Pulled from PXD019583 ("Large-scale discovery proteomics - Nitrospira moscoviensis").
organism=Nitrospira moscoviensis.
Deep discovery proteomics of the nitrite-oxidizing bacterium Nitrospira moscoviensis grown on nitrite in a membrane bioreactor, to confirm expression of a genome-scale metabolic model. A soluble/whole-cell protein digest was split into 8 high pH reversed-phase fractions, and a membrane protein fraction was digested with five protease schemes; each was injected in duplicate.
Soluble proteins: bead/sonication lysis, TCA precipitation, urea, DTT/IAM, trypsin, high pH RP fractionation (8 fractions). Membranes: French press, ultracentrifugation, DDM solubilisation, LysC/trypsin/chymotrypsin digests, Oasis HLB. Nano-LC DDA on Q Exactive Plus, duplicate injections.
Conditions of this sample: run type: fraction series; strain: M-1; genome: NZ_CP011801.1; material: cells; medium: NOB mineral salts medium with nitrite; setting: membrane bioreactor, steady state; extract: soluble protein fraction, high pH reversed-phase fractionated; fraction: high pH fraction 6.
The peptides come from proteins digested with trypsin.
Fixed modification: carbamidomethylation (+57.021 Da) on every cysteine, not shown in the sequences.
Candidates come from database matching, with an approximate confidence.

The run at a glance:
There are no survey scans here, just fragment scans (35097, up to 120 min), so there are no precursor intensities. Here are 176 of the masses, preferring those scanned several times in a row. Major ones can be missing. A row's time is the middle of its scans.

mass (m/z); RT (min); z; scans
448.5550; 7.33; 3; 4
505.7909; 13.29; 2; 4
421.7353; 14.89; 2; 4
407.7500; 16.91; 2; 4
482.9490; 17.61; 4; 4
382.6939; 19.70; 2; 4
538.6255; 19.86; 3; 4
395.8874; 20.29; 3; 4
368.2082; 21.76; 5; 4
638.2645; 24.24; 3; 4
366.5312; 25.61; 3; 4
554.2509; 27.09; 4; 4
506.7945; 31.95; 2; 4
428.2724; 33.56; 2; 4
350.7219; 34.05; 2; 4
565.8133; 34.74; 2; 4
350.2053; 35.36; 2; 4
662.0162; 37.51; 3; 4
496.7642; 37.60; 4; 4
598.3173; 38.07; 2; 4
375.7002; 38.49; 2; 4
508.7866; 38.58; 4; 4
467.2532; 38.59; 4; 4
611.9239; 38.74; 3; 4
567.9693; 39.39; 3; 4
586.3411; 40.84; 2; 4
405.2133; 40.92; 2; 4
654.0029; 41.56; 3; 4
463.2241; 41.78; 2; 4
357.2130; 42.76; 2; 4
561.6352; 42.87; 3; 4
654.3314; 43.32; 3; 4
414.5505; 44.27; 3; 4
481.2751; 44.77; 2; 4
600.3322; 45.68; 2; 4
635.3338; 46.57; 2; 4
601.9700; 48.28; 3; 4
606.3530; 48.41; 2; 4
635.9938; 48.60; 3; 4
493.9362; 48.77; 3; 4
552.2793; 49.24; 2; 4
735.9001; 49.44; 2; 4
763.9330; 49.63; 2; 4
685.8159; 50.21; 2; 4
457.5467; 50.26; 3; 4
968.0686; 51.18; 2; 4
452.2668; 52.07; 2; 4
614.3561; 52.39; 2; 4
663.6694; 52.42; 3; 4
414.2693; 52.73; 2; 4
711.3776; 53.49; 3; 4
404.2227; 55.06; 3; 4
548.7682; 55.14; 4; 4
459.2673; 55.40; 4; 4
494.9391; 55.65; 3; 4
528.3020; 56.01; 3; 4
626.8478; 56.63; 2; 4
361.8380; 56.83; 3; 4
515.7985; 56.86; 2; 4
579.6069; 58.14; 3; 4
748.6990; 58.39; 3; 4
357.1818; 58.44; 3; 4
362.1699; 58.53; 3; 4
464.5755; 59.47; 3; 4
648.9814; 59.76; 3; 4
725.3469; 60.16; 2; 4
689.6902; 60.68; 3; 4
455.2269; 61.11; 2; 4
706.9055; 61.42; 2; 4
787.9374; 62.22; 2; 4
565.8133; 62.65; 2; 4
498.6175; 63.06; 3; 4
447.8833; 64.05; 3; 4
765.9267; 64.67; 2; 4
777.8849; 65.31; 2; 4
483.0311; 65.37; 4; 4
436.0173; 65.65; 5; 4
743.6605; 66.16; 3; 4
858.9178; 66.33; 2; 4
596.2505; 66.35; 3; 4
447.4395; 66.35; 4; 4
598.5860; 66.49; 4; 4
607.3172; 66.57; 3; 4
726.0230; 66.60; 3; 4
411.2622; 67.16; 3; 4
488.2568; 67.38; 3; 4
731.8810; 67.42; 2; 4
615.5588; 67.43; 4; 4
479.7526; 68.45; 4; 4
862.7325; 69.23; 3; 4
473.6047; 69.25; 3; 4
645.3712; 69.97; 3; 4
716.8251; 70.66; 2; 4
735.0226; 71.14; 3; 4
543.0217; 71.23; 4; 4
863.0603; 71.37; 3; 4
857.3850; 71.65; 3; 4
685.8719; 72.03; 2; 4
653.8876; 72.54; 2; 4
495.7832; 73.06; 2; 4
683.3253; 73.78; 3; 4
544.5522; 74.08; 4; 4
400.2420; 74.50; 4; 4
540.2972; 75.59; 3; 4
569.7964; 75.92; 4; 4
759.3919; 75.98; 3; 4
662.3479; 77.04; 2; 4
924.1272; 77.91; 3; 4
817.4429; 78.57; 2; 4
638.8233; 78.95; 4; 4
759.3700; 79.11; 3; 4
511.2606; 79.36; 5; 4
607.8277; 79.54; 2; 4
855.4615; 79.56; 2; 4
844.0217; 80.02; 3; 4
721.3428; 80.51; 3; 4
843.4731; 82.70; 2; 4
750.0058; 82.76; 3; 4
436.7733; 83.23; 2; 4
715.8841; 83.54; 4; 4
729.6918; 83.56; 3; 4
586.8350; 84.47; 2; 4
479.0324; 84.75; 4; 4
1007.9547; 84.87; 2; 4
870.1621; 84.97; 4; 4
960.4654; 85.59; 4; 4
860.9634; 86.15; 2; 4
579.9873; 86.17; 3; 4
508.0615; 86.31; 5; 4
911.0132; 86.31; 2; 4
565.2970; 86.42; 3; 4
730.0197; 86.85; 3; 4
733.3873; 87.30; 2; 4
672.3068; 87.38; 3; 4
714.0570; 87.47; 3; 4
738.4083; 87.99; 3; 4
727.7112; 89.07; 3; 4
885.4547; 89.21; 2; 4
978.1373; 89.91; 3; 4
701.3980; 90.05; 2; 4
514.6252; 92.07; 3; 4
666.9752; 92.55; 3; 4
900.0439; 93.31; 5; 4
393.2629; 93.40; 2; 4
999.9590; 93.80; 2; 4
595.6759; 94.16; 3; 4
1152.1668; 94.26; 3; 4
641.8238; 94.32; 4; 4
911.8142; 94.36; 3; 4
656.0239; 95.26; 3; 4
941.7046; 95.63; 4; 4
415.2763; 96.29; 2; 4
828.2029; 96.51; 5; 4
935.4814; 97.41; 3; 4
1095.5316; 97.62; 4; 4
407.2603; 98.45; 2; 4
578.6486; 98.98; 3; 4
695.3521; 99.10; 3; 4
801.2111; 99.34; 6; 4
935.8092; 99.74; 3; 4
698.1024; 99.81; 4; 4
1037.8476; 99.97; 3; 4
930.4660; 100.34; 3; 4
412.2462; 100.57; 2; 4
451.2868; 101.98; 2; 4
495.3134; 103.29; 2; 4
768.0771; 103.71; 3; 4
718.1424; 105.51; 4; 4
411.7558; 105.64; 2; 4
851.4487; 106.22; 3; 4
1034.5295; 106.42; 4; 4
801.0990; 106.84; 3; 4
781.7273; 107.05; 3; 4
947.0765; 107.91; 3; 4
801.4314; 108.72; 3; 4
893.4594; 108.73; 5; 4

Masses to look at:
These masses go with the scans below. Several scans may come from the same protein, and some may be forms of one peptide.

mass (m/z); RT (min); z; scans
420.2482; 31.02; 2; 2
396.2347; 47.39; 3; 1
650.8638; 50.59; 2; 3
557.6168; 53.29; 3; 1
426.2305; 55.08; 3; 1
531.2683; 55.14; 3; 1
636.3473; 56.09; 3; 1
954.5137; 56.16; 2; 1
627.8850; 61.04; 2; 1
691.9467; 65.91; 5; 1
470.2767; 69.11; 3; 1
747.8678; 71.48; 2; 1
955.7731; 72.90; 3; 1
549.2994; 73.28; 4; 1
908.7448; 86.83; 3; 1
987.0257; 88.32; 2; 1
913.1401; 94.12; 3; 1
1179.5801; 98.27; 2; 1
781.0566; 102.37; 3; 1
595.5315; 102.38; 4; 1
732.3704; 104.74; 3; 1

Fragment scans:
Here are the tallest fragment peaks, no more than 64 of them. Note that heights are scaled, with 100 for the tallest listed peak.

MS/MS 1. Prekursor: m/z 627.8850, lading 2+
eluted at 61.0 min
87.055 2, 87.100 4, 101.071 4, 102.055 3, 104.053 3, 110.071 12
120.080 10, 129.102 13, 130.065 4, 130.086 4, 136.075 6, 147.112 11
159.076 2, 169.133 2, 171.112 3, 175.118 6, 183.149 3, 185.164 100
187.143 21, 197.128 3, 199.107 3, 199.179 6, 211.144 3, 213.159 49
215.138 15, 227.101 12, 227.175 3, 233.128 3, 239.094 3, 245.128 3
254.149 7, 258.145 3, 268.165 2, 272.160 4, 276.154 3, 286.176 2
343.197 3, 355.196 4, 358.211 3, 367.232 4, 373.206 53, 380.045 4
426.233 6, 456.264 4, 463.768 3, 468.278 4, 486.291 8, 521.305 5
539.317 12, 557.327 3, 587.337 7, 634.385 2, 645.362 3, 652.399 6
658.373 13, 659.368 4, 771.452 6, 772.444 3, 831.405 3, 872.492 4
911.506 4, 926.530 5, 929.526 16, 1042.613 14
Annotated peaks:
| m/z | ion |
|---|---|
| 147.11 | y1 +K |
| 276.15 | y2 +E |
| 373.21 | y3 +P |
| 486.29 | y4 +L |
| 587.34 | y5 +T |
| 658.37 | y6 +A |
| 771.45 | y7 +L |
| 929.53 | y9 +GT |
| 1042.61 | y10 +I |
| 213.16 | b2 +VI |
| 129.10 | y1-H2O |
| 130.09 | y1-NH3 |
| 258.15 | y2-H2O |
| 355.20 | y3-H2O |
| 468.28 | y4-H2O |
| 456.26 | y9-H2O 2+ |
| 185.16 | a2 |
| 159.08 | internal-GT |
| 171.11 | internal-IG |
| 183.15 | internal-LP-CO |
| 187.14 | internal-TL-CO |
| 197.13 | internal-TL-H2O |
| 199.11 | internal-PE-CO |
| 199.18 | internal-II-CO |
| 211.14 | internal-LP |
| 215.14 | internal-TL |
| 227.10 | internal-PE |
| 227.18 | internal-II |
| 254.15 | internal-IGT-H2O |
| 268.17 | internal-TLA-H2O |
| 272.16 | internal-IGT |
| 286.18 | internal-TLA |
| 343.20 | internal-GTLA |
| 102.06 | imm E |
Peptide call: VIIGTLATLPEK (99%)
Protein: uroporphyrinogen-III C-methyltransferase (cobA, A0A0K2GAM7)

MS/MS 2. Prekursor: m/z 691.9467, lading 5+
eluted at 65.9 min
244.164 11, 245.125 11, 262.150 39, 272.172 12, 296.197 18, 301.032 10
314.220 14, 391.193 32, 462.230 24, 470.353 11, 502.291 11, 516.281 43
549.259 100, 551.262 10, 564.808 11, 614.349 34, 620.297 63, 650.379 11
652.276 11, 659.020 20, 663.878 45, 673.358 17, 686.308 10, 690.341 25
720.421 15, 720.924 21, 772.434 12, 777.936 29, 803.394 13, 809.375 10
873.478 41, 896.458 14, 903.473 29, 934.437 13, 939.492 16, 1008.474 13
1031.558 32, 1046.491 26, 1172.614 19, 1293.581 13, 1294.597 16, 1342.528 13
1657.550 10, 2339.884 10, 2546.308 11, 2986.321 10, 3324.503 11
Annotated peaks:
| m/z | ion |
|---|---|
| 262.15 | y2 +SR |
| 391.19 | y3 +E |
| 462.23 | y4 +A |
| 549.26 | y5 +S |
| 620.30 | y6 +A |
| 934.44 | y9 +AGW |
| 1293.58 | y12 +PFD |
| 314.22 | b3 +KGK |
| 1031.56 | b10 |
| 516.28 | b10 2+ |
| 564.81 | b11 2+ +P |
| 614.35 | b12 2+ +V |
| 663.88 | b13 2+ +V |
| 720.42 | b14 2+ +I |
| 777.94 | b15 2+ +D |
| 245.13 | y2-NH3 |
| 296.20 | internal-PVV |
| 720.92 | b14 2+ 13C |
Peptide call: KGKPIPSDHAPVVIDLDSPGHPFDAGWASAESR isolated at M+2 (90%)
Protein: Exodeoxyribonuclease III Xth (NITMOv2_1379, A0A0K2GA03)

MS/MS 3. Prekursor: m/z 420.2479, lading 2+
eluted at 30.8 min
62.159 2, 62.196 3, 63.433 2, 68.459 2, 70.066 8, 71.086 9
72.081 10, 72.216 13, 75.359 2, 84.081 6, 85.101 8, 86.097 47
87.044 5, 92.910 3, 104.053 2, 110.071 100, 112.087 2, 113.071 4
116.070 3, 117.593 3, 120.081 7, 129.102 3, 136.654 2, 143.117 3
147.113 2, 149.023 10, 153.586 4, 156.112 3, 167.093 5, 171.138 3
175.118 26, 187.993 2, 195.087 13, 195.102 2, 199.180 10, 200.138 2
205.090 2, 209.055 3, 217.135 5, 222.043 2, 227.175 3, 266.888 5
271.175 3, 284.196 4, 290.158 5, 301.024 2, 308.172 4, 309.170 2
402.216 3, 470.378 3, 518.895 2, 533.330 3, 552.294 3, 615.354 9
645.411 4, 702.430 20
Annotated peaks:
| m/z | ion |
|---|---|
| 175.12 | y1 +R |
| 645.41 | y5 |
| 702.43 | y6 +G |
| 195.09 | b2 +HG |
| 308.17 | b3 +L |
| 552.29 | b5 +LM |
| 271.18 | y2-NH3 |
| 402.22 | y3-NH3 |
| 290.16 | b3-H2O |
| 167.09 | a2 |
| 199.18 | internal-LL-CO |
| 227.18 | internal-LL |
| 284.20 | internal-GLL |
| 86.10 | imm L/I |
| 104.05 | imm M |
| 110.07 | imm H |
| 112.09 | imm R-NH3 |
Peptide call: HGLLMIR (99%)
Protein: Putative Molecular chaperone (NITMOv2_2007, A0A0K2GC51)

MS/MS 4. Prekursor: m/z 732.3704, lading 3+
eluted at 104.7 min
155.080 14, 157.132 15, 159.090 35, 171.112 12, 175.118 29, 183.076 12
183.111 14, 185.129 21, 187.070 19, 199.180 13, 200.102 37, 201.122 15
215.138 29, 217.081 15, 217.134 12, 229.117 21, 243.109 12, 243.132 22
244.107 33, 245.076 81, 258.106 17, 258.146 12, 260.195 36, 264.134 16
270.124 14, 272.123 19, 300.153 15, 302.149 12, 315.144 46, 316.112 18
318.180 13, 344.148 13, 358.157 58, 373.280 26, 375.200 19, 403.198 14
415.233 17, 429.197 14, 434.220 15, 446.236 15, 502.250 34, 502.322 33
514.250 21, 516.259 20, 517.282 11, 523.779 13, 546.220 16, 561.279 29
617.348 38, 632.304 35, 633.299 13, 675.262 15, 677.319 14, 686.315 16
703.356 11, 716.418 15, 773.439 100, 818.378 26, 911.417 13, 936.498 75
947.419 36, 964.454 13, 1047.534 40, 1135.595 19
Annotated peaks:
| m/z | ion |
|---|---|
| 260.20 | y2 +LK |
| 373.28 | y3 +L |
| 502.32 | y4 +E |
| 617.35 | y5 +D |
| 716.42 | y6 +V |
| 773.44 | y7 +G |
| 936.50 | y8 +Y |
| 1135.60 | y10 +AQ |
| 244.11 | b2 +WG |
| 315.14 | b3 +A |
| 561.28 | b5 +FV |
| 703.36 | b7 +AA |
| 818.38 | b8 +D |
| 947.42 | b9 +E |
| 1047.53 | y9-NH3 |
| 523.78 | y9-H2O 2+ |
| 258.11 | internal-AAD |
| 272.12 | internal-GVD |
| 316.11 | internal-ADE |
| 318.18 | internal-AFV |
| 358.16 | internal-DEL |
| 375.20 | internal-GAFV |
| 429.20 | internal-ADEL |
| 159.09 | imm W |
Peptide call: WGAFVAADELAQYGVDELLK (99%)
Protein: Lipoprotein (NITMOv2_0841, A0A0K2G8H7)

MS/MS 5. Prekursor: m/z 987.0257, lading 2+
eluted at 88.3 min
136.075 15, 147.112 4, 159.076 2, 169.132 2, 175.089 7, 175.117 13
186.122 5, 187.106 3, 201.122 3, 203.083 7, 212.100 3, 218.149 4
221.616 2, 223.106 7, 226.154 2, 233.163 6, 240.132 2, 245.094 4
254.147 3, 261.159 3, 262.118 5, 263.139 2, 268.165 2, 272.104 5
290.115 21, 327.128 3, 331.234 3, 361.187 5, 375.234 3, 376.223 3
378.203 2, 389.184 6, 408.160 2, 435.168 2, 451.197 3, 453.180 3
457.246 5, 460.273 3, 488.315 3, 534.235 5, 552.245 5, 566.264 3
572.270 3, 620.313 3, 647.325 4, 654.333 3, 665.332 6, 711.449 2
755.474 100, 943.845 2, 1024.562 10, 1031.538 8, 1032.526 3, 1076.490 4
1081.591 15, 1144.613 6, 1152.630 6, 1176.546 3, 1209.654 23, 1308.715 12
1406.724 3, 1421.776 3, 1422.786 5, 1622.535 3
Annotated peaks:
| m/z | ion |
|---|---|
| 175.12 | y1 +R |
| 375.23 | y3 +TV |
| 488.32 | y4 +L |
| 755.47 | y7 +PGL |
| 1024.56 | y10 +PGD |
| 1081.59 | y11 +G |
| 1152.63 | y12 +A |
| 1209.65 | y13 +G |
| 1308.72 | y14 +V |
| 159.08 | b2 +TG |
| 290.12 | b3 +M |
| 389.18 | b4 +V |
| 552.25 | b5 +Y |
| 665.33 | b6 +L |
| 272.10 | b3-H2O |
| 534.24 | b5-H2O |
| 647.33 | b6-H2O |
| 262.12 | a3 |
| 361.19 | a4 |
| 201.12 | internal-TV |
| 212.10 | internal-GPG |
| 263.14 | internal-VY |
| 268.17 | internal-PGL |
| 327.13 | internal-GPGD |
| 376.22 | internal-VYL |
| 451.20 | internal-GMVY |
| 136.08 | imm Y |
Peptide call: TGMVYLVGAGPGDPGLLTVR (99%)
Protein: uroporphyrinogen-III C-methyltransferase (cobA, A0A0K2GAM7)
Probable co-eluting peptide: AMSYNNFLDANSALELAK (2+), giving y1 147.11, b2 203.08, y2 218.15, y3 331.23, b4 453.18, y4 460.27, y11 1144.61

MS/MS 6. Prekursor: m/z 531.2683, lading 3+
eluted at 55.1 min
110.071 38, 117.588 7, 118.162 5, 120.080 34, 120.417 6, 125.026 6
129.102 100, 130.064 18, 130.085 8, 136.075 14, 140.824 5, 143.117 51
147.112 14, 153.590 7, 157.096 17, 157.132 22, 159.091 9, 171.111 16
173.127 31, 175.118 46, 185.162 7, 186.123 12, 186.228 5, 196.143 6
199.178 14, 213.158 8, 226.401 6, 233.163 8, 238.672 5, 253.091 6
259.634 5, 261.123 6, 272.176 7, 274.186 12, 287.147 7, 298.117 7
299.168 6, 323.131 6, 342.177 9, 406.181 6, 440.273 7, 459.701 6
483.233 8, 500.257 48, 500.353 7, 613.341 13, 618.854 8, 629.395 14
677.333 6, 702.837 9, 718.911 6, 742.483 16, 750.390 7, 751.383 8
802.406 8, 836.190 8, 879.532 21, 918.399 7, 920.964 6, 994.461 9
Annotated peaks:
| m/z | ion |
|---|---|
| 175.12 | y1 +R |
| 500.26 | y4 +PNN |
| 613.34 | y5 +L |
| 750.39 | y6 +H |
| 994.46 | y8 +ED |
| 171.11 | b2 +AV |
| 299.17 | b3 +Q |
| 483.23 | y4-NH3 |
| 702.84 | y11-NH3 2+ |
| 143.12 | a2 |
| 110.07 | imm H |
| 159.09 | imm W |
Peptide call: AVQWIEDHLPNNR (99%)
Protein: Uncharacterized protein (NITMOv2_0687, A0A0K2G840)

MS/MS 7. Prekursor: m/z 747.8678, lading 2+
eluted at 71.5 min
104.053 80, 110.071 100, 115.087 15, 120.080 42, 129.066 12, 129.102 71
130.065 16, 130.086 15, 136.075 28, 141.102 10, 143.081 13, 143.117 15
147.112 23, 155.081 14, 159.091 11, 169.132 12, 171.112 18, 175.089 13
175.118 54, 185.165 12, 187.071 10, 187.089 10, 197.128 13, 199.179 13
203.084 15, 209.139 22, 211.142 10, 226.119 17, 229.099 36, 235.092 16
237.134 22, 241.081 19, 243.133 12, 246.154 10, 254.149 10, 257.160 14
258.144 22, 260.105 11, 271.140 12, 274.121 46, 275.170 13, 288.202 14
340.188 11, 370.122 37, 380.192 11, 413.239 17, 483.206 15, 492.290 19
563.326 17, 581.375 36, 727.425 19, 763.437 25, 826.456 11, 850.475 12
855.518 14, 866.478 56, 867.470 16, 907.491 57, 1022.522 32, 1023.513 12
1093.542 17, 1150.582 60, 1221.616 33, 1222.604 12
Annotated peaks:
| m/z | ion |
|---|---|
| 175.12 | y1 +R |
| 288.20 | y2 +L |
| 492.29 | y4 +GF |
| 563.33 | y5 +A |
| 763.44 | y7 +SL |
| 850.48 | y8 +S |
| 907.49 | y9 +G |
| 1022.52 | y10 +D |
| 1150.58 | y12 +GA |
| 1221.62 | y13 +A |
| 143.08 | b2 +AA |
| 274.12 | b3 +M |
| 115.09 | a2 |
| 260.11 | internal-MAG |
| 104.05 | imm M |
| 120.08 | imm F |
Peptide call: AAMAGADGSSLAGFLR (99%)
Protein: Formimidoyltransferase-cyclodeaminase (NITMOv2_4516, A0A0K2GIX2)

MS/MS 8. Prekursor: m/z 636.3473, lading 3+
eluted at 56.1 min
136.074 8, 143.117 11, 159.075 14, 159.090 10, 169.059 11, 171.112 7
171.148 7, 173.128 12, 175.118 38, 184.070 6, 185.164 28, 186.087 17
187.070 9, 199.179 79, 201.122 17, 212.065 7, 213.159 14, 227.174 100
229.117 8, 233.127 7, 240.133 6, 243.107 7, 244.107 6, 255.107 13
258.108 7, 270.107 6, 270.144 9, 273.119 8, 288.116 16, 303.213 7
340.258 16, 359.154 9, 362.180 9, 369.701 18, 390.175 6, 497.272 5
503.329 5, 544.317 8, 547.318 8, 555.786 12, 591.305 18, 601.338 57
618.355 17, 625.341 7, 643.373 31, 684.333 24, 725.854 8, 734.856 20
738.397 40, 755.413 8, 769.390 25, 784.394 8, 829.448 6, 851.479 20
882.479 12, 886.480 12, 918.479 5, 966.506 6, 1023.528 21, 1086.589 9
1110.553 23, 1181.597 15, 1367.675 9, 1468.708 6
Annotated peaks:
| m/z | ion |
|---|---|
| 175.12 | y1 +R |
| 544.32 | y5 |
| 601.34 | y6 +G |
| 738.40 | y7 +H |
| 369.70 | y7 2+ |
| 851.48 | y8 +L |
| 966.51 | y9 +D |
| 1023.53 | y10 +G |
| 1110.55 | y11 +S |
| 555.79 | y11 2+ |
| 1181.60 | y12 +A |
| 591.31 | y12 2+ |
| 684.33 | y14 2+ +GE |
| 1468.71 | y15 +T |
| 734.86 | y15 2+ |
| 784.39 | y16 2+ +V |
| 227.17 | b2 +IL |
| 340.26 | b3 +I |
| 725.85 | y15-H2O 2+ |
| 199.18 | a2 |
| 159.08 | internal-TG |
| 169.06 | internal-GE-H2O |
| 173.13 | internal-VT-CO |
| 185.16 | internal-IV-CO |
| 186.09 | internal-AN |
| 187.07 | internal-GE |
| 201.12 | internal-VT |
| 213.16 | internal-IV |
| 229.12 | internal-DL |
| 243.11 | internal-GAN |
| 258.11 | internal-GEA |
| 270.11 | internal-TGE-H2O |
| 288.12 | internal-TGE |
| 359.15 | internal-TGEA |
Peptide call: ILIVTGEASGDLHGANLAR (99%)
Protein: Lipid-A-disaccharide synthase (lpxB, A0A0K2GG48)

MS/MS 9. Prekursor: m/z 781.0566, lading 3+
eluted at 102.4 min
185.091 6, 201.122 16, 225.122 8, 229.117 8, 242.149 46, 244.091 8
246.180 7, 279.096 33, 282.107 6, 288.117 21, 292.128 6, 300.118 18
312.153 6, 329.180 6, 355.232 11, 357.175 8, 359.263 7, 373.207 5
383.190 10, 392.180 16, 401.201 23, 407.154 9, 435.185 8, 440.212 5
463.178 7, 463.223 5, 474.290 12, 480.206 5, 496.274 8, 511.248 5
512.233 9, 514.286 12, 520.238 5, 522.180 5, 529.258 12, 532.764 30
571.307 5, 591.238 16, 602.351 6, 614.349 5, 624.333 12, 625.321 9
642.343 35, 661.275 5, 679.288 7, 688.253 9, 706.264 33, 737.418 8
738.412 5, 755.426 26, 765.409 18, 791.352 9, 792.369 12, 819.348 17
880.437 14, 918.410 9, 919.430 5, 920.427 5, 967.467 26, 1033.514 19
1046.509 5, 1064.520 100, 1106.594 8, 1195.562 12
Annotated peaks:
| m/z | ion |
|---|---|
| 246.18 | y2 +VK |
| 359.26 | y3 +L |
| 474.29 | y4 +D |
| 602.35 | y5 +Q |
| 765.41 | y6 +Y |
| 880.44 | y7 +D |
| 967.47 | y8 +S |
| 1064.52 | y9 +P |
| 532.76 | y9 2+ |
| 1195.56 | y10 +M |
| 242.15 | b2 +IQ |
| 355.23 | b3 +I |
| 571.31 | b5 +SE |
| 642.34 | b6 +A |
| 755.43 | b7 +L |
| 1033.51 | b9 +YD |
| 1046.51 | y9-H2O |
| 225.12 | b2-NH3 |
| 624.33 | b6-H2O |
| 625.32 | b6-NH3 |
| 737.42 | b7-H2O |
| 614.35 | a6 |
| 185.09 | internal-PS |
| 201.12 | internal-IS |
| 229.12 | internal-DI |
| 244.09 | internal-QD |
| 279.10 | internal-YD |
| 282.11 | internal-PSD-H2O |
| 288.12 | internal-SEA |
| 292.13 | internal-YQ |
| 300.12 | internal-PSD |
| 329.18 | internal-QIS |
| 357.18 | internal-QDL |
| 392.18 | internal-LYD |
| 401.20 | internal-ISEA |
| 407.15 | internal-DYQ |
| 463.18 | internal-PSDY |
| 520.24 | internal-YQDL |
| 522.18 | internal-DYQD |
| 591.24 | internal-PSDYQ |
| 706.26 | internal-PSDYQD |
Peptide call: IQISEALYDIMPSDYQDLVK (99%)
Protein: Pyruvate:ferredoxin oxidoreductase, beta subunit (porB, A0A0K2G8G1)

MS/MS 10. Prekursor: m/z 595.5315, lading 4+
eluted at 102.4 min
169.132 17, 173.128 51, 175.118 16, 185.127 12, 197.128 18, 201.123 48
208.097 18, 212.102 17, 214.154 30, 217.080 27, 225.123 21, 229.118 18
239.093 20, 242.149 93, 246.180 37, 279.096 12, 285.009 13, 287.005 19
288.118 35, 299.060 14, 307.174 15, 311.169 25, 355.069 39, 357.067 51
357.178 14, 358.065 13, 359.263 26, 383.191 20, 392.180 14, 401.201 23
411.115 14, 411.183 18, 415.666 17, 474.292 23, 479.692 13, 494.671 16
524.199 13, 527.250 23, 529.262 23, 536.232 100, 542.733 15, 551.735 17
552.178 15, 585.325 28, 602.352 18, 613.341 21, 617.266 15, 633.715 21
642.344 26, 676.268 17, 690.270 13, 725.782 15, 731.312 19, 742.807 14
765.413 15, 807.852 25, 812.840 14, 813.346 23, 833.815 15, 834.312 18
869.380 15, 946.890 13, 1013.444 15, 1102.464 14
Relative to scan 9, this peptide measures about 37.95 Da heavier. Recurring here: scan 9's b2, b6, y2, y3, y4, y5 and y6. Moved by the same mass, divided by the ion's charge: that scan's y9 to 1102.46, y9 2+ to 551.74.
Annotated peaks:
| m/z | ion |
|---|---|
| 246.18 | y2 +VK |
| 359.26 | y3 +L |
| 474.29 | y4 +D |
| 602.35 | y5 +Q |
| 765.41 | y6 +Y |
| 1102.46 | y9 +PSD[Cation:Ca] |
| 551.74 | y9 2+ |
| 617.27 | y10 2+ +M |
| 731.31 | y12 2+ +DI |
| 812.84 | y13 2+ +Y |
| 869.38 | y14 2+ +L |
| 242.15 | b2 +IQ |
| 642.34 | b6 |
| 585.33 | y5-NH3 |
| 542.73 | y9-H2O 2+ |
| 225.12 | b2-NH3 |
| 214.15 | a2 |
| 288.12 | internal-SEA |
| 357.18 | internal-QDL |
| 392.18 | internal-LYD |
| 401.20 | internal-ISEA |
| 813.35 | y13 2+ 13C |
Peptide call: IQISEALYDIMPSDYQDLVK + a calcium ion in place of two protons (+37.947 Da) (site open) (90%)
Protein: Pyruvate:ferredoxin oxidoreductase, beta subunit (porB, A0A0K2G8G1)

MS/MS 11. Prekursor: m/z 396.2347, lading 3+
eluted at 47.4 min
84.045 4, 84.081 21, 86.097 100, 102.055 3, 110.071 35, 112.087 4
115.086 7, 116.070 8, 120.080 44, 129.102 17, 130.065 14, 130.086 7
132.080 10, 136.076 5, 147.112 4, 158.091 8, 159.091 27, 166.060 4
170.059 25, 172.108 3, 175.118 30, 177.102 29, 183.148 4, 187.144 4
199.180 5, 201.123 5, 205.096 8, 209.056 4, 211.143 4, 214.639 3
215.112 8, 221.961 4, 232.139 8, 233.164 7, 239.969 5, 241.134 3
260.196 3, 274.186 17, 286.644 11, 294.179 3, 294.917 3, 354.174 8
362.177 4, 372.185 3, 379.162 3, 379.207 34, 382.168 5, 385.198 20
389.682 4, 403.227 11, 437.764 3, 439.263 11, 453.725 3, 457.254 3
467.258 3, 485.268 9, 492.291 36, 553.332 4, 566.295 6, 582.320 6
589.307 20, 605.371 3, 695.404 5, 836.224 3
Annotated peaks:
| m/z | ion |
|---|---|
| 175.12 | y1 +R |
| 232.14 | y2 +G |
| 379.21 | y3 +F |
| 492.29 | y4 +I |
| 605.37 | y5 +L |
| 485.27 | b5 |
| 582.32 | b6 +P |
| 695.40 | b7 +L |
| 158.09 | y1-NH3 |
| 215.11 | y2-NH3 |
| 362.18 | y3-NH3 |
| 467.26 | b5-H2O |
| 177.10 | internal-FG-CO |
| 183.15 | internal-PL-CO |
| 205.10 | internal-FG |
| 211.14 | internal-PL |
| 372.19 | internal-KAGD |
| 84.08 | imm K-NH3 |
| 86.10 | imm L/I |
| 112.09 | imm R-NH3 |
| 120.08 | imm F |
Peptide call: LKAGDPLIFGR (99%)
Protein: uroporphyrinogen-III C-methyltransferase (cobA, A0A0K2GAM7)

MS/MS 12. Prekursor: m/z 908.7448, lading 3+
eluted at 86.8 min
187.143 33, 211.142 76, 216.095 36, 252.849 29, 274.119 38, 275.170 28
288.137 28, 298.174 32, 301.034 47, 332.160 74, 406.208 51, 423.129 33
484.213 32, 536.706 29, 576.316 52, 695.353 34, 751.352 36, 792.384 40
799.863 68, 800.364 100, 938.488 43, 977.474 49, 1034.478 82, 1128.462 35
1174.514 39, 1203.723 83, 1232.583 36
Annotated peaks:
| m/z | ion |
|---|---|
| 275.17 | y2 +QK |
| 406.21 | y3 +M |
| 576.32 | y5 +GL |
| 792.38 | y7 +ES |
| 977.47 | y9 +GQ |
| 1034.48 | y10 +G |
| 1128.46 | b9 |
| 332.16 | b3-H2O |
| 216.10 | internal-TGG |
| 423.13 | internal-CFD |
Peptide call: FTTICFDNELYANTGGQESGLMQK (90%)
Protein: Pyruvate:ferredoxin oxidoreductase, beta subunit (porB, A0A0K2G8G1)

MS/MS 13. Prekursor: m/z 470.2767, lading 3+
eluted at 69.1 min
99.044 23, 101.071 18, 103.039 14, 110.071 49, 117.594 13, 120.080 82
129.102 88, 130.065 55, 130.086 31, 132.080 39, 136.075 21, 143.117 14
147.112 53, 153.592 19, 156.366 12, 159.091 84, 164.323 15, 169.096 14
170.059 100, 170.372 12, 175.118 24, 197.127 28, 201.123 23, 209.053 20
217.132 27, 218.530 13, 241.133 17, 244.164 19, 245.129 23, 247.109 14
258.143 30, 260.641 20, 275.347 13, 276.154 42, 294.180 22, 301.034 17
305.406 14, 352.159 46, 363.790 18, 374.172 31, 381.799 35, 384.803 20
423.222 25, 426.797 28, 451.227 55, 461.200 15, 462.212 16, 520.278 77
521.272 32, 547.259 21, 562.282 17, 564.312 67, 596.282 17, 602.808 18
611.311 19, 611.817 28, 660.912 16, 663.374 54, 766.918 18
Annotated peaks:
| m/z | ion |
|---|---|
| 147.11 | y1 +K |
| 276.15 | y2 +E |
| 423.22 | y3 +F |
| 520.28 | y4 +P |
| 260.64 | y4 2+ |
| 352.16 | b3 +VDH |
| 451.23 | b4 +V |
| 564.31 | b5 +I |
| 663.37 | b6 +V |
| 129.10 | y1-H2O |
| 130.09 | y1-NH3 |
| 258.14 | y2-H2O |
| 374.17 | internal-PFE |
| 110.07 | imm H |
| 120.08 | imm F |
Peptide call: VDHVIVILPFEK (99%)
Protein: Lipid-A-disaccharide synthase (lpxB, A0A0K2GG48)

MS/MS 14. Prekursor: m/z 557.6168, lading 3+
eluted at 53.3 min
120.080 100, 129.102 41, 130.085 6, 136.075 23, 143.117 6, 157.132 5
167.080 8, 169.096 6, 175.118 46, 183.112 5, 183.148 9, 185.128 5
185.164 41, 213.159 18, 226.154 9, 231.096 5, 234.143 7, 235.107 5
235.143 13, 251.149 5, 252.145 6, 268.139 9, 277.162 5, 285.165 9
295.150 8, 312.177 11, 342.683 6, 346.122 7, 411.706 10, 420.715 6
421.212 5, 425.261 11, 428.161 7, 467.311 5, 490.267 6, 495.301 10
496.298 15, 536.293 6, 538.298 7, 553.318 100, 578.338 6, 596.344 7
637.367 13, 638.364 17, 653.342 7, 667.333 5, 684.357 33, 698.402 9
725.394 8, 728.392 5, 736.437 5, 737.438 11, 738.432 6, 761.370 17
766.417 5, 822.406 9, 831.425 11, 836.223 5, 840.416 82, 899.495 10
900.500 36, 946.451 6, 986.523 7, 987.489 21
Annotated peaks:
| m/z | ion |
|---|---|
| 175.12 | y1 +R |
| 312.18 | y2 +H |
| 425.26 | y3 +L |
| 496.30 | y4 +A |
| 553.32 | y5 +G |
| 277.16 | y5 2+ |
| 684.36 | y6 +M |
| 342.68 | y6 2+ |
| 831.43 | y7 +F |
| 946.45 | y8 +D |
| 285.17 | b2 +QR |
| 495.30 | b4 +PI |
| 596.34 | b5 +T |
| 725.39 | b6 +E |
| 840.42 | b7 +D |
| 420.72 | b7 2+ |
| 987.49 | b8 +F |
| 295.15 | y2-NH3 |
| 536.29 | y5-NH3 |
| 667.33 | y6-NH3 |
| 268.14 | b2-NH3 |
| 578.34 | b5-H2O |
| 822.41 | b7-H2O |
| 411.71 | b7-H2O 2+ |
| 157.13 | internal-AL-CO |
| 185.13 | internal-AL |
| 231.10 | internal-TE |
| 251.15 | internal-LH |
| 346.12 | internal-TED |
| 120.08 | imm F |
Peptide call: QRPITEDFMGALHR (99%)
Protein: Lipoprotein (NITMOv2_0841, A0A0K2G8H7)

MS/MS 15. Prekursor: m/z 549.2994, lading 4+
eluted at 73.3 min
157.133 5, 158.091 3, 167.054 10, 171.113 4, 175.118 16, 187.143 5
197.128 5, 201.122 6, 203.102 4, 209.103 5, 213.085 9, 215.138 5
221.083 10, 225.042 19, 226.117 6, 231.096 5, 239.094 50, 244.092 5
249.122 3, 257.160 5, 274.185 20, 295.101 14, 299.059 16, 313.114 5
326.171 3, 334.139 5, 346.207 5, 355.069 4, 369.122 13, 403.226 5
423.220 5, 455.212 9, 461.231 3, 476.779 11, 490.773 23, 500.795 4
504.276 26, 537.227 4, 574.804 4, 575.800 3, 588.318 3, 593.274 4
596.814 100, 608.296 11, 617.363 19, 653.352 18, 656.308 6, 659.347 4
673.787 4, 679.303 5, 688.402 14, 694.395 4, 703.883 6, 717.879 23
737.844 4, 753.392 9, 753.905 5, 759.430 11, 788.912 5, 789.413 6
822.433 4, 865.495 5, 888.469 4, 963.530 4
Annotated peaks:
| m/z | ion |
|---|---|
| 175.12 | y1 +R |
| 274.19 | y2 +V |
| 403.23 | y3 +E |
| 504.28 | y4 +T |
| 617.36 | y5 +I |
| 688.40 | y6 +A |
| 759.43 | y7 +A |
| 888.47 | y8 +E |
| 490.77 | b9 2+ |
| 596.81 | b11 2+ +PD |
| 653.35 | b12 2+ +L |
| 717.88 | b13 2+ +E |
| 753.39 | b14 2+ +A |
| 788.91 | b15 2+ +A |
| 158.09 | y1-NH3 |
| 257.16 | y2-NH3 |
| 703.88 | y13-NH3 2+ |
| 187.14 | internal-IT-CO |
| 197.13 | internal-IT-H2O |
| 203.10 | internal-TE-CO |
| 213.09 | internal-PD |
| 215.14 | internal-IT |
| 226.12 | internal-PGA |
| 231.10 | internal-TE |
| 326.17 | internal-LPD |
| 423.22 | internal-PLPD |
| 455.21 | internal-PDLE |
| 789.41 | b15 2+ 13C |
Peptide call: TRRPGAMPLPDLEAAITEVR isolated at M+1 (99%)
Protein: Uncharacterized protein (NITMOv2_0687, A0A0K2G840)

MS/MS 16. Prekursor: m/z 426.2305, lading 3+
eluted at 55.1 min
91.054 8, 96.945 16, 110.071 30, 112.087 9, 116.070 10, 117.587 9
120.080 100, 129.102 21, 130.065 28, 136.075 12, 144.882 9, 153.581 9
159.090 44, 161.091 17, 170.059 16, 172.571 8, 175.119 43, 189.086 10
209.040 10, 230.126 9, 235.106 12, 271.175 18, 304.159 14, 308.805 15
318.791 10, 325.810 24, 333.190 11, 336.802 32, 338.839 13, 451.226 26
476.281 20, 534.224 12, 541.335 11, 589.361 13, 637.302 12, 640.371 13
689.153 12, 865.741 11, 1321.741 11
Annotated peaks:
| m/z | ion |
|---|---|
| 175.12 | y1 +R |
| 304.16 | y2 +E |
| 451.23 | y3 +F |
| 637.30 | y4 +W |
| 640.37 | b6 |
| 112.09 | imm R-NH3 |
| 120.08 | imm F |
| 159.09 | imm W |
Peptide call: LREGIAWFER (90%)
Protein: uroporphyrinogen-III C-methyltransferase (cobA, A0A0K2GAM7)

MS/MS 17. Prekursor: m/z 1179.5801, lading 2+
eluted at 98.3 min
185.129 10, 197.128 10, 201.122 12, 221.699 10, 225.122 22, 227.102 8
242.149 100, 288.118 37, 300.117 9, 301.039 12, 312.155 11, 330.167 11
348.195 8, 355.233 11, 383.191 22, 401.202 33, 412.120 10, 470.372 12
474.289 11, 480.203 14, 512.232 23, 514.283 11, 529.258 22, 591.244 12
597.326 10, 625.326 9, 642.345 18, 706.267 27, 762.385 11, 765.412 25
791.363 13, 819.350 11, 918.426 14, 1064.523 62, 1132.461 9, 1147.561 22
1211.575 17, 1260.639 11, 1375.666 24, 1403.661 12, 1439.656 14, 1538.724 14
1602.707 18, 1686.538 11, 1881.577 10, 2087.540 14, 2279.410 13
Annotated peaks:
| m/z | ion |
|---|---|
| 474.29 | y4 |
| 765.41 | y6 +YQ |
| 1064.52 | y9 +PSD |
| 1211.58 | y10 +M[Oxidation] |
| 1439.66 | y12 +DI |
| 242.15 | b2 +IQ |
| 355.23 | b3 +I |
| 642.35 | b6 +SEA |
| 1147.56 | y10-CH4SO |
| 1260.64 | y11-CH4SO |
| 1375.67 | y12-CH4SO |
| 1538.72 | y13-CH4SO |
| 225.12 | b2-NH3 |
| 625.33 | b6-NH3 |
| 288.12 | internal-SEA |
| 300.12 | internal-PSD |
| 312.16 | internal-ISE-H2O |
| 330.17 | internal-ISE |
| 401.20 | internal-ISEA |
| 706.27 | internal-PSDYQD |
Peptide call: IQISEALYDIM[Oxidation]PSDYQDLVK isolated at M+1 (90%)
Protein: Pyruvate:ferredoxin oxidoreductase, beta subunit (porB, A0A0K2G8G1)

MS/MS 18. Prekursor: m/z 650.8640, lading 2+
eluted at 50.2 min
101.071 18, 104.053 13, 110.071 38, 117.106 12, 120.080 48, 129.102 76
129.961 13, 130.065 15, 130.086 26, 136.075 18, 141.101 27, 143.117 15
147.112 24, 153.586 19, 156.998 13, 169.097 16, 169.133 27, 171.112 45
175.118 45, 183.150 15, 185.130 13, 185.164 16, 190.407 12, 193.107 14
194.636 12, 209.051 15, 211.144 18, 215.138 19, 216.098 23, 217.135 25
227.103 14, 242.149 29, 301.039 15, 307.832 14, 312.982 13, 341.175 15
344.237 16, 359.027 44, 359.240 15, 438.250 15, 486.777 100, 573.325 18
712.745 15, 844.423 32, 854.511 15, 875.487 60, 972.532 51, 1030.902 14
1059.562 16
Annotated peaks:
| m/z | ion |
|---|---|
| 147.11 | y1 +K |
| 875.49 | y9 |
| 438.25 | y9 2+ |
| 972.53 | y10 +P |
| 486.78 | y10 2+ |
| 1059.56 | y11 +S |
| 171.11 | b2 +LG |
| 242.15 | b3 +A |
| 129.10 | y1-H2O |
| 130.09 | y1-NH3 |
| 143.12 | a2 |
| 216.10 | internal-GAS |
| 120.08 | imm F |
Peptide call: LGASPPATVGFGVK (90%)
Protein: Lipoprotein (NITMOv2_0841, A0A0K2G8H7)

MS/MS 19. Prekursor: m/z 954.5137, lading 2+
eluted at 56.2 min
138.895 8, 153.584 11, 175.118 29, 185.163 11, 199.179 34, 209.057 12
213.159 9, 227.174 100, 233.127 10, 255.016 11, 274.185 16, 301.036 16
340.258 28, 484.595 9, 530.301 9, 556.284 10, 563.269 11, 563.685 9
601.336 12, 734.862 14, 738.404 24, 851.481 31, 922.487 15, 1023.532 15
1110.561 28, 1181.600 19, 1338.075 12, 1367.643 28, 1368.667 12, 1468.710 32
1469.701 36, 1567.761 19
Annotated peaks:
| m/z | ion |
|---|---|
| 175.12 | y1 +R |
| 601.34 | y6 |
| 738.40 | y7 +H |
| 851.48 | y8 +L |
| 1023.53 | y10 +GD |
| 1110.56 | y11 +S |
| 1181.60 | y12 +A |
| 1367.64 | y14 +GE |
| 1468.71 | y15 +T |
| 734.86 | y15 2+ |
| 1567.76 | y16 +V |
| 227.17 | b2 +IL |
| 340.26 | b3 +I |
| 199.18 | a2 |
| 185.16 | internal-IV-CO |
| 213.16 | internal-IV |
| 1469.70 | y15 13C |
Peptide call: ILIVTGEASGDLHGANLAR isolated at M+1 (99%)
Protein: Lipid-A-disaccharide synthase (lpxB, A0A0K2GG48)

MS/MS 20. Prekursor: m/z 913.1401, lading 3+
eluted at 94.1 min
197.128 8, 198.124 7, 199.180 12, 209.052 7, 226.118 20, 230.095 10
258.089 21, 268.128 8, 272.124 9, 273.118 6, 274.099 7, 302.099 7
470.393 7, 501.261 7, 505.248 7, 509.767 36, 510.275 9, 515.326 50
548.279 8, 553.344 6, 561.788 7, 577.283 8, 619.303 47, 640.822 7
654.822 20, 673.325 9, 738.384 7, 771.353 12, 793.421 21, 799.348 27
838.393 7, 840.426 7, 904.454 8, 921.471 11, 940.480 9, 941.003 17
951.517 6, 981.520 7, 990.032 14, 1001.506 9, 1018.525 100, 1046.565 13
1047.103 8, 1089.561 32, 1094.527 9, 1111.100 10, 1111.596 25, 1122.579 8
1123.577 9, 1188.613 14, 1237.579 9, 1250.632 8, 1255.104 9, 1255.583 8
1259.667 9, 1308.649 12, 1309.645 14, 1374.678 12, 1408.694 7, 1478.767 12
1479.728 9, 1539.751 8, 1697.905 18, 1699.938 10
Annotated peaks:
| m/z | ion |
|---|---|
| 515.33 | y5 |
| 793.42 | y7 +YD |
| 921.47 | y8 +Q |
| 1018.53 | y9 +P |
| 509.77 | y9 2+ |
| 1089.56 | y10 +A |
| 1259.67 | y12 +AV |
| 1374.68 | y13 +D |
| 1697.91 | y16 +PLL |
| 1250.63 | b12 |
| 904.45 | y8-NH3 |
| 1001.51 | y9-NH3 |
| 198.12 | internal-PQ-CO |
| 226.12 | internal-PQ |
| 230.10 | internal-PC-CO |
| 258.09 | internal-PC |
Peptide call: AGIPCTFVGHPLLDAVAPQYDGIGLR (90%)
Protein: Lipid-A-disaccharide synthase (lpxB, A0A0K2GG48)

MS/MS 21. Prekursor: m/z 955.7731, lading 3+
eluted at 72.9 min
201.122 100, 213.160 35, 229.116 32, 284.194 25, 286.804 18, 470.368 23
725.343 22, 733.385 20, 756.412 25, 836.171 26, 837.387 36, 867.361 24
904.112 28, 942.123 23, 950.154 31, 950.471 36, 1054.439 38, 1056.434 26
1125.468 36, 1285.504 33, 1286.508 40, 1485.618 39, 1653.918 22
Annotated peaks:
| m/z | ion |
|---|---|
| 837.39 | y7 |
| 1054.44 | y9 +GC |
| 1125.47 | y10 +A |
| 1285.50 | y11 +C |
| 1485.62 | y13 +SL |
| 229.12 | b2 +DI |
| 867.36 | y15-NH3 2+ |
| 201.12 | a2 |
| 1286.51 | y11 13C |
Peptide call: DIGNTKELIEQHSLCAGCPESMAFR isolated at M+2 (80%) or DIGN[Deamidated]TKELIEQHSLCAGCPESMAFR isolated at M+1 (5%)
Protein: Pyruvate:ferredoxin oxidoreductase, beta subunit (porB, A0A0K2G8G1)

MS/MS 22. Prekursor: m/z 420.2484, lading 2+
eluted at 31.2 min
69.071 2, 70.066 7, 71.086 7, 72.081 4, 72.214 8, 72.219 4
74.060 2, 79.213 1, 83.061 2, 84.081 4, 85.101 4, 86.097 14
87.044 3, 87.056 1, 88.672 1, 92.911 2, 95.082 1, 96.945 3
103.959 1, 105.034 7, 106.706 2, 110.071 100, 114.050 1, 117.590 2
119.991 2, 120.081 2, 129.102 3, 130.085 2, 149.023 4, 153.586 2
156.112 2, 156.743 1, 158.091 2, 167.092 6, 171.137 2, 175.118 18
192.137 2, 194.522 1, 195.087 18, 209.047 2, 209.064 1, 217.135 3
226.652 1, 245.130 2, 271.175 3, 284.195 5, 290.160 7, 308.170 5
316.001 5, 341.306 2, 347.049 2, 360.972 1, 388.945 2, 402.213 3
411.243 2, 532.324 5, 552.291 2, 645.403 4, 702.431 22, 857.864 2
The same precursor as scan 3 and at about the same time. Shared peaks include scan 3's b2, b3, b5, y1, y5 and y6.
Annotated peaks:
| m/z | ion |
|---|---|
| 175.12 | y1 +R |
| 532.32 | y4 +LMI |
| 645.40 | y5 +L |
| 702.43 | y6 +G |
| 195.09 | b2 +HG |
| 308.17 | b3 +L |
| 552.29 | b5 +LM |
| 158.09 | y1-NH3 |
| 271.18 | y2-NH3 |
| 402.21 | y3-NH3 |
| 290.16 | b3-H2O |
| 167.09 | a2 |
| 411.24 | parent-H2O 2+ |
| 217.14 | internal-LM-CO |
| 245.13 | internal-LM |
| 284.20 | internal-GLL |
| 86.10 | imm L/I |
| 110.07 | imm H |
Peptide call: HGLLMIR (99%)
Protein: Putative Molecular chaperone (NITMOv2_2007, A0A0K2GC51)

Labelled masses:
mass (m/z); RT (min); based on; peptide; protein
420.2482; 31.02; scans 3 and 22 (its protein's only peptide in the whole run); HGLLMIR; Putative Molecular chaperone (A0A0K2GC51) (rests on one peptide)
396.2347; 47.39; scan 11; LKAGDPLIFGR; cobA
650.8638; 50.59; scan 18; LGASPPATVGFGVK; Lipoprotein (A0A0K2G8H7)
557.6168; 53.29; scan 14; QRPITEDFMGALHR; Lipoprotein (A0A0K2G8H7)
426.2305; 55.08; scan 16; LREGIAWFER; cobA
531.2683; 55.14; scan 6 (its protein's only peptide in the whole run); AVQWIEDHLPNNR; Uncharacterized protein (A0A0K2G840) (rests on one peptide)
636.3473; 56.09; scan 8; ILIVTGEASGDLHGANLAR; lpxB
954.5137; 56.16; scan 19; ILIVTGEASGDLHGANLAR isolated at M+1; lpxB
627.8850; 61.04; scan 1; VIIGTLATLPEK; cobA
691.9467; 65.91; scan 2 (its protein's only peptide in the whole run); KGKPIPSDHAPVVIDLDSPGHPFDAGWASAESR isolated at M+2; Exodeoxyribonuclease III Xth (A0A0K2GA03) (rests on one peptide)
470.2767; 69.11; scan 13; VDHVIVILPFEK; lpxB
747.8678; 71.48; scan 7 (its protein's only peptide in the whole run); AAMAGADGSSLAGFLR; Formimidoyltransferase-cyclodeaminase (A0A0K2GIX2) (rests on one peptide)
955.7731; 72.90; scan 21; DIGNTKELIEQHSLCAGCPESMAFR isolated at M+2 (uncertain); porB
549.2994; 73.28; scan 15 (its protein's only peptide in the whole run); TRRPGAMPLPDLEAAITEVR isolated at M+1; Uncharacterized protein (A0A0K2G840) (rests on one peptide)
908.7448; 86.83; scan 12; FTTICFDNELYANTGGQESGLMQK; porB
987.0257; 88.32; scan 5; TGMVYLVGAGPGDPGLLTVR; cobA
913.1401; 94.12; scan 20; AGIPCTFVGHPLLDAVAPQYDGIGLR; lpxB
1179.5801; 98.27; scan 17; IQISEALYDIM[Oxidation]PSDYQDLVK isolated at M+1; porB
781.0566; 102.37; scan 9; IQISEALYDIMPSDYQDLVK; porB
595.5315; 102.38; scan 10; IQISEALYDIMPSDYQDLVK, carrying a calcium ion in place of two protons (+37.947 Da) at an undetermined site; porB
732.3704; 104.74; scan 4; WGAFVAADELAQYGVDELLK; Lipoprotein (A0A0K2G8H7)

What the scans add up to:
- Scans 1, 5, 11 and 16: 4 peptides of uroporphyrinogen-III C-methyltransferase (cobA, A0A0K2GAM7). These scans cover residues 9-28, 92-102, 214-225 and 245-254 of its 491 residues.
- Scans 4, 14 and 18: 3 peptides of Lipoprotein (NITMOv2_0841, A0A0K2G8H7). These scans cover residues 170-183 and 201-234 of its 244 residues.
- Scans 6 and 15: 2 peptides of Uncharacterized protein (NITMOv2_0687, A0A0K2G840). These scans cover residues 62-74 and 111-130 of its 152 residues.
- Scans 8, 13, 19 and 20: 3 peptides of Lipid-A-disaccharide synthase (lpxB, A0A0K2GG48). These scans cover residues 4-22, 134-145 and 151-176 of its 376 residues.
- Scans 9, 10, 12, 17 and 21: 3 peptides of Pyruvate:ferredoxin oxidoreductase, beta subunit (porB, A0A0K2G8G1). These scans cover residues 6-25, 38-62 and 151-174 of its 302 residues.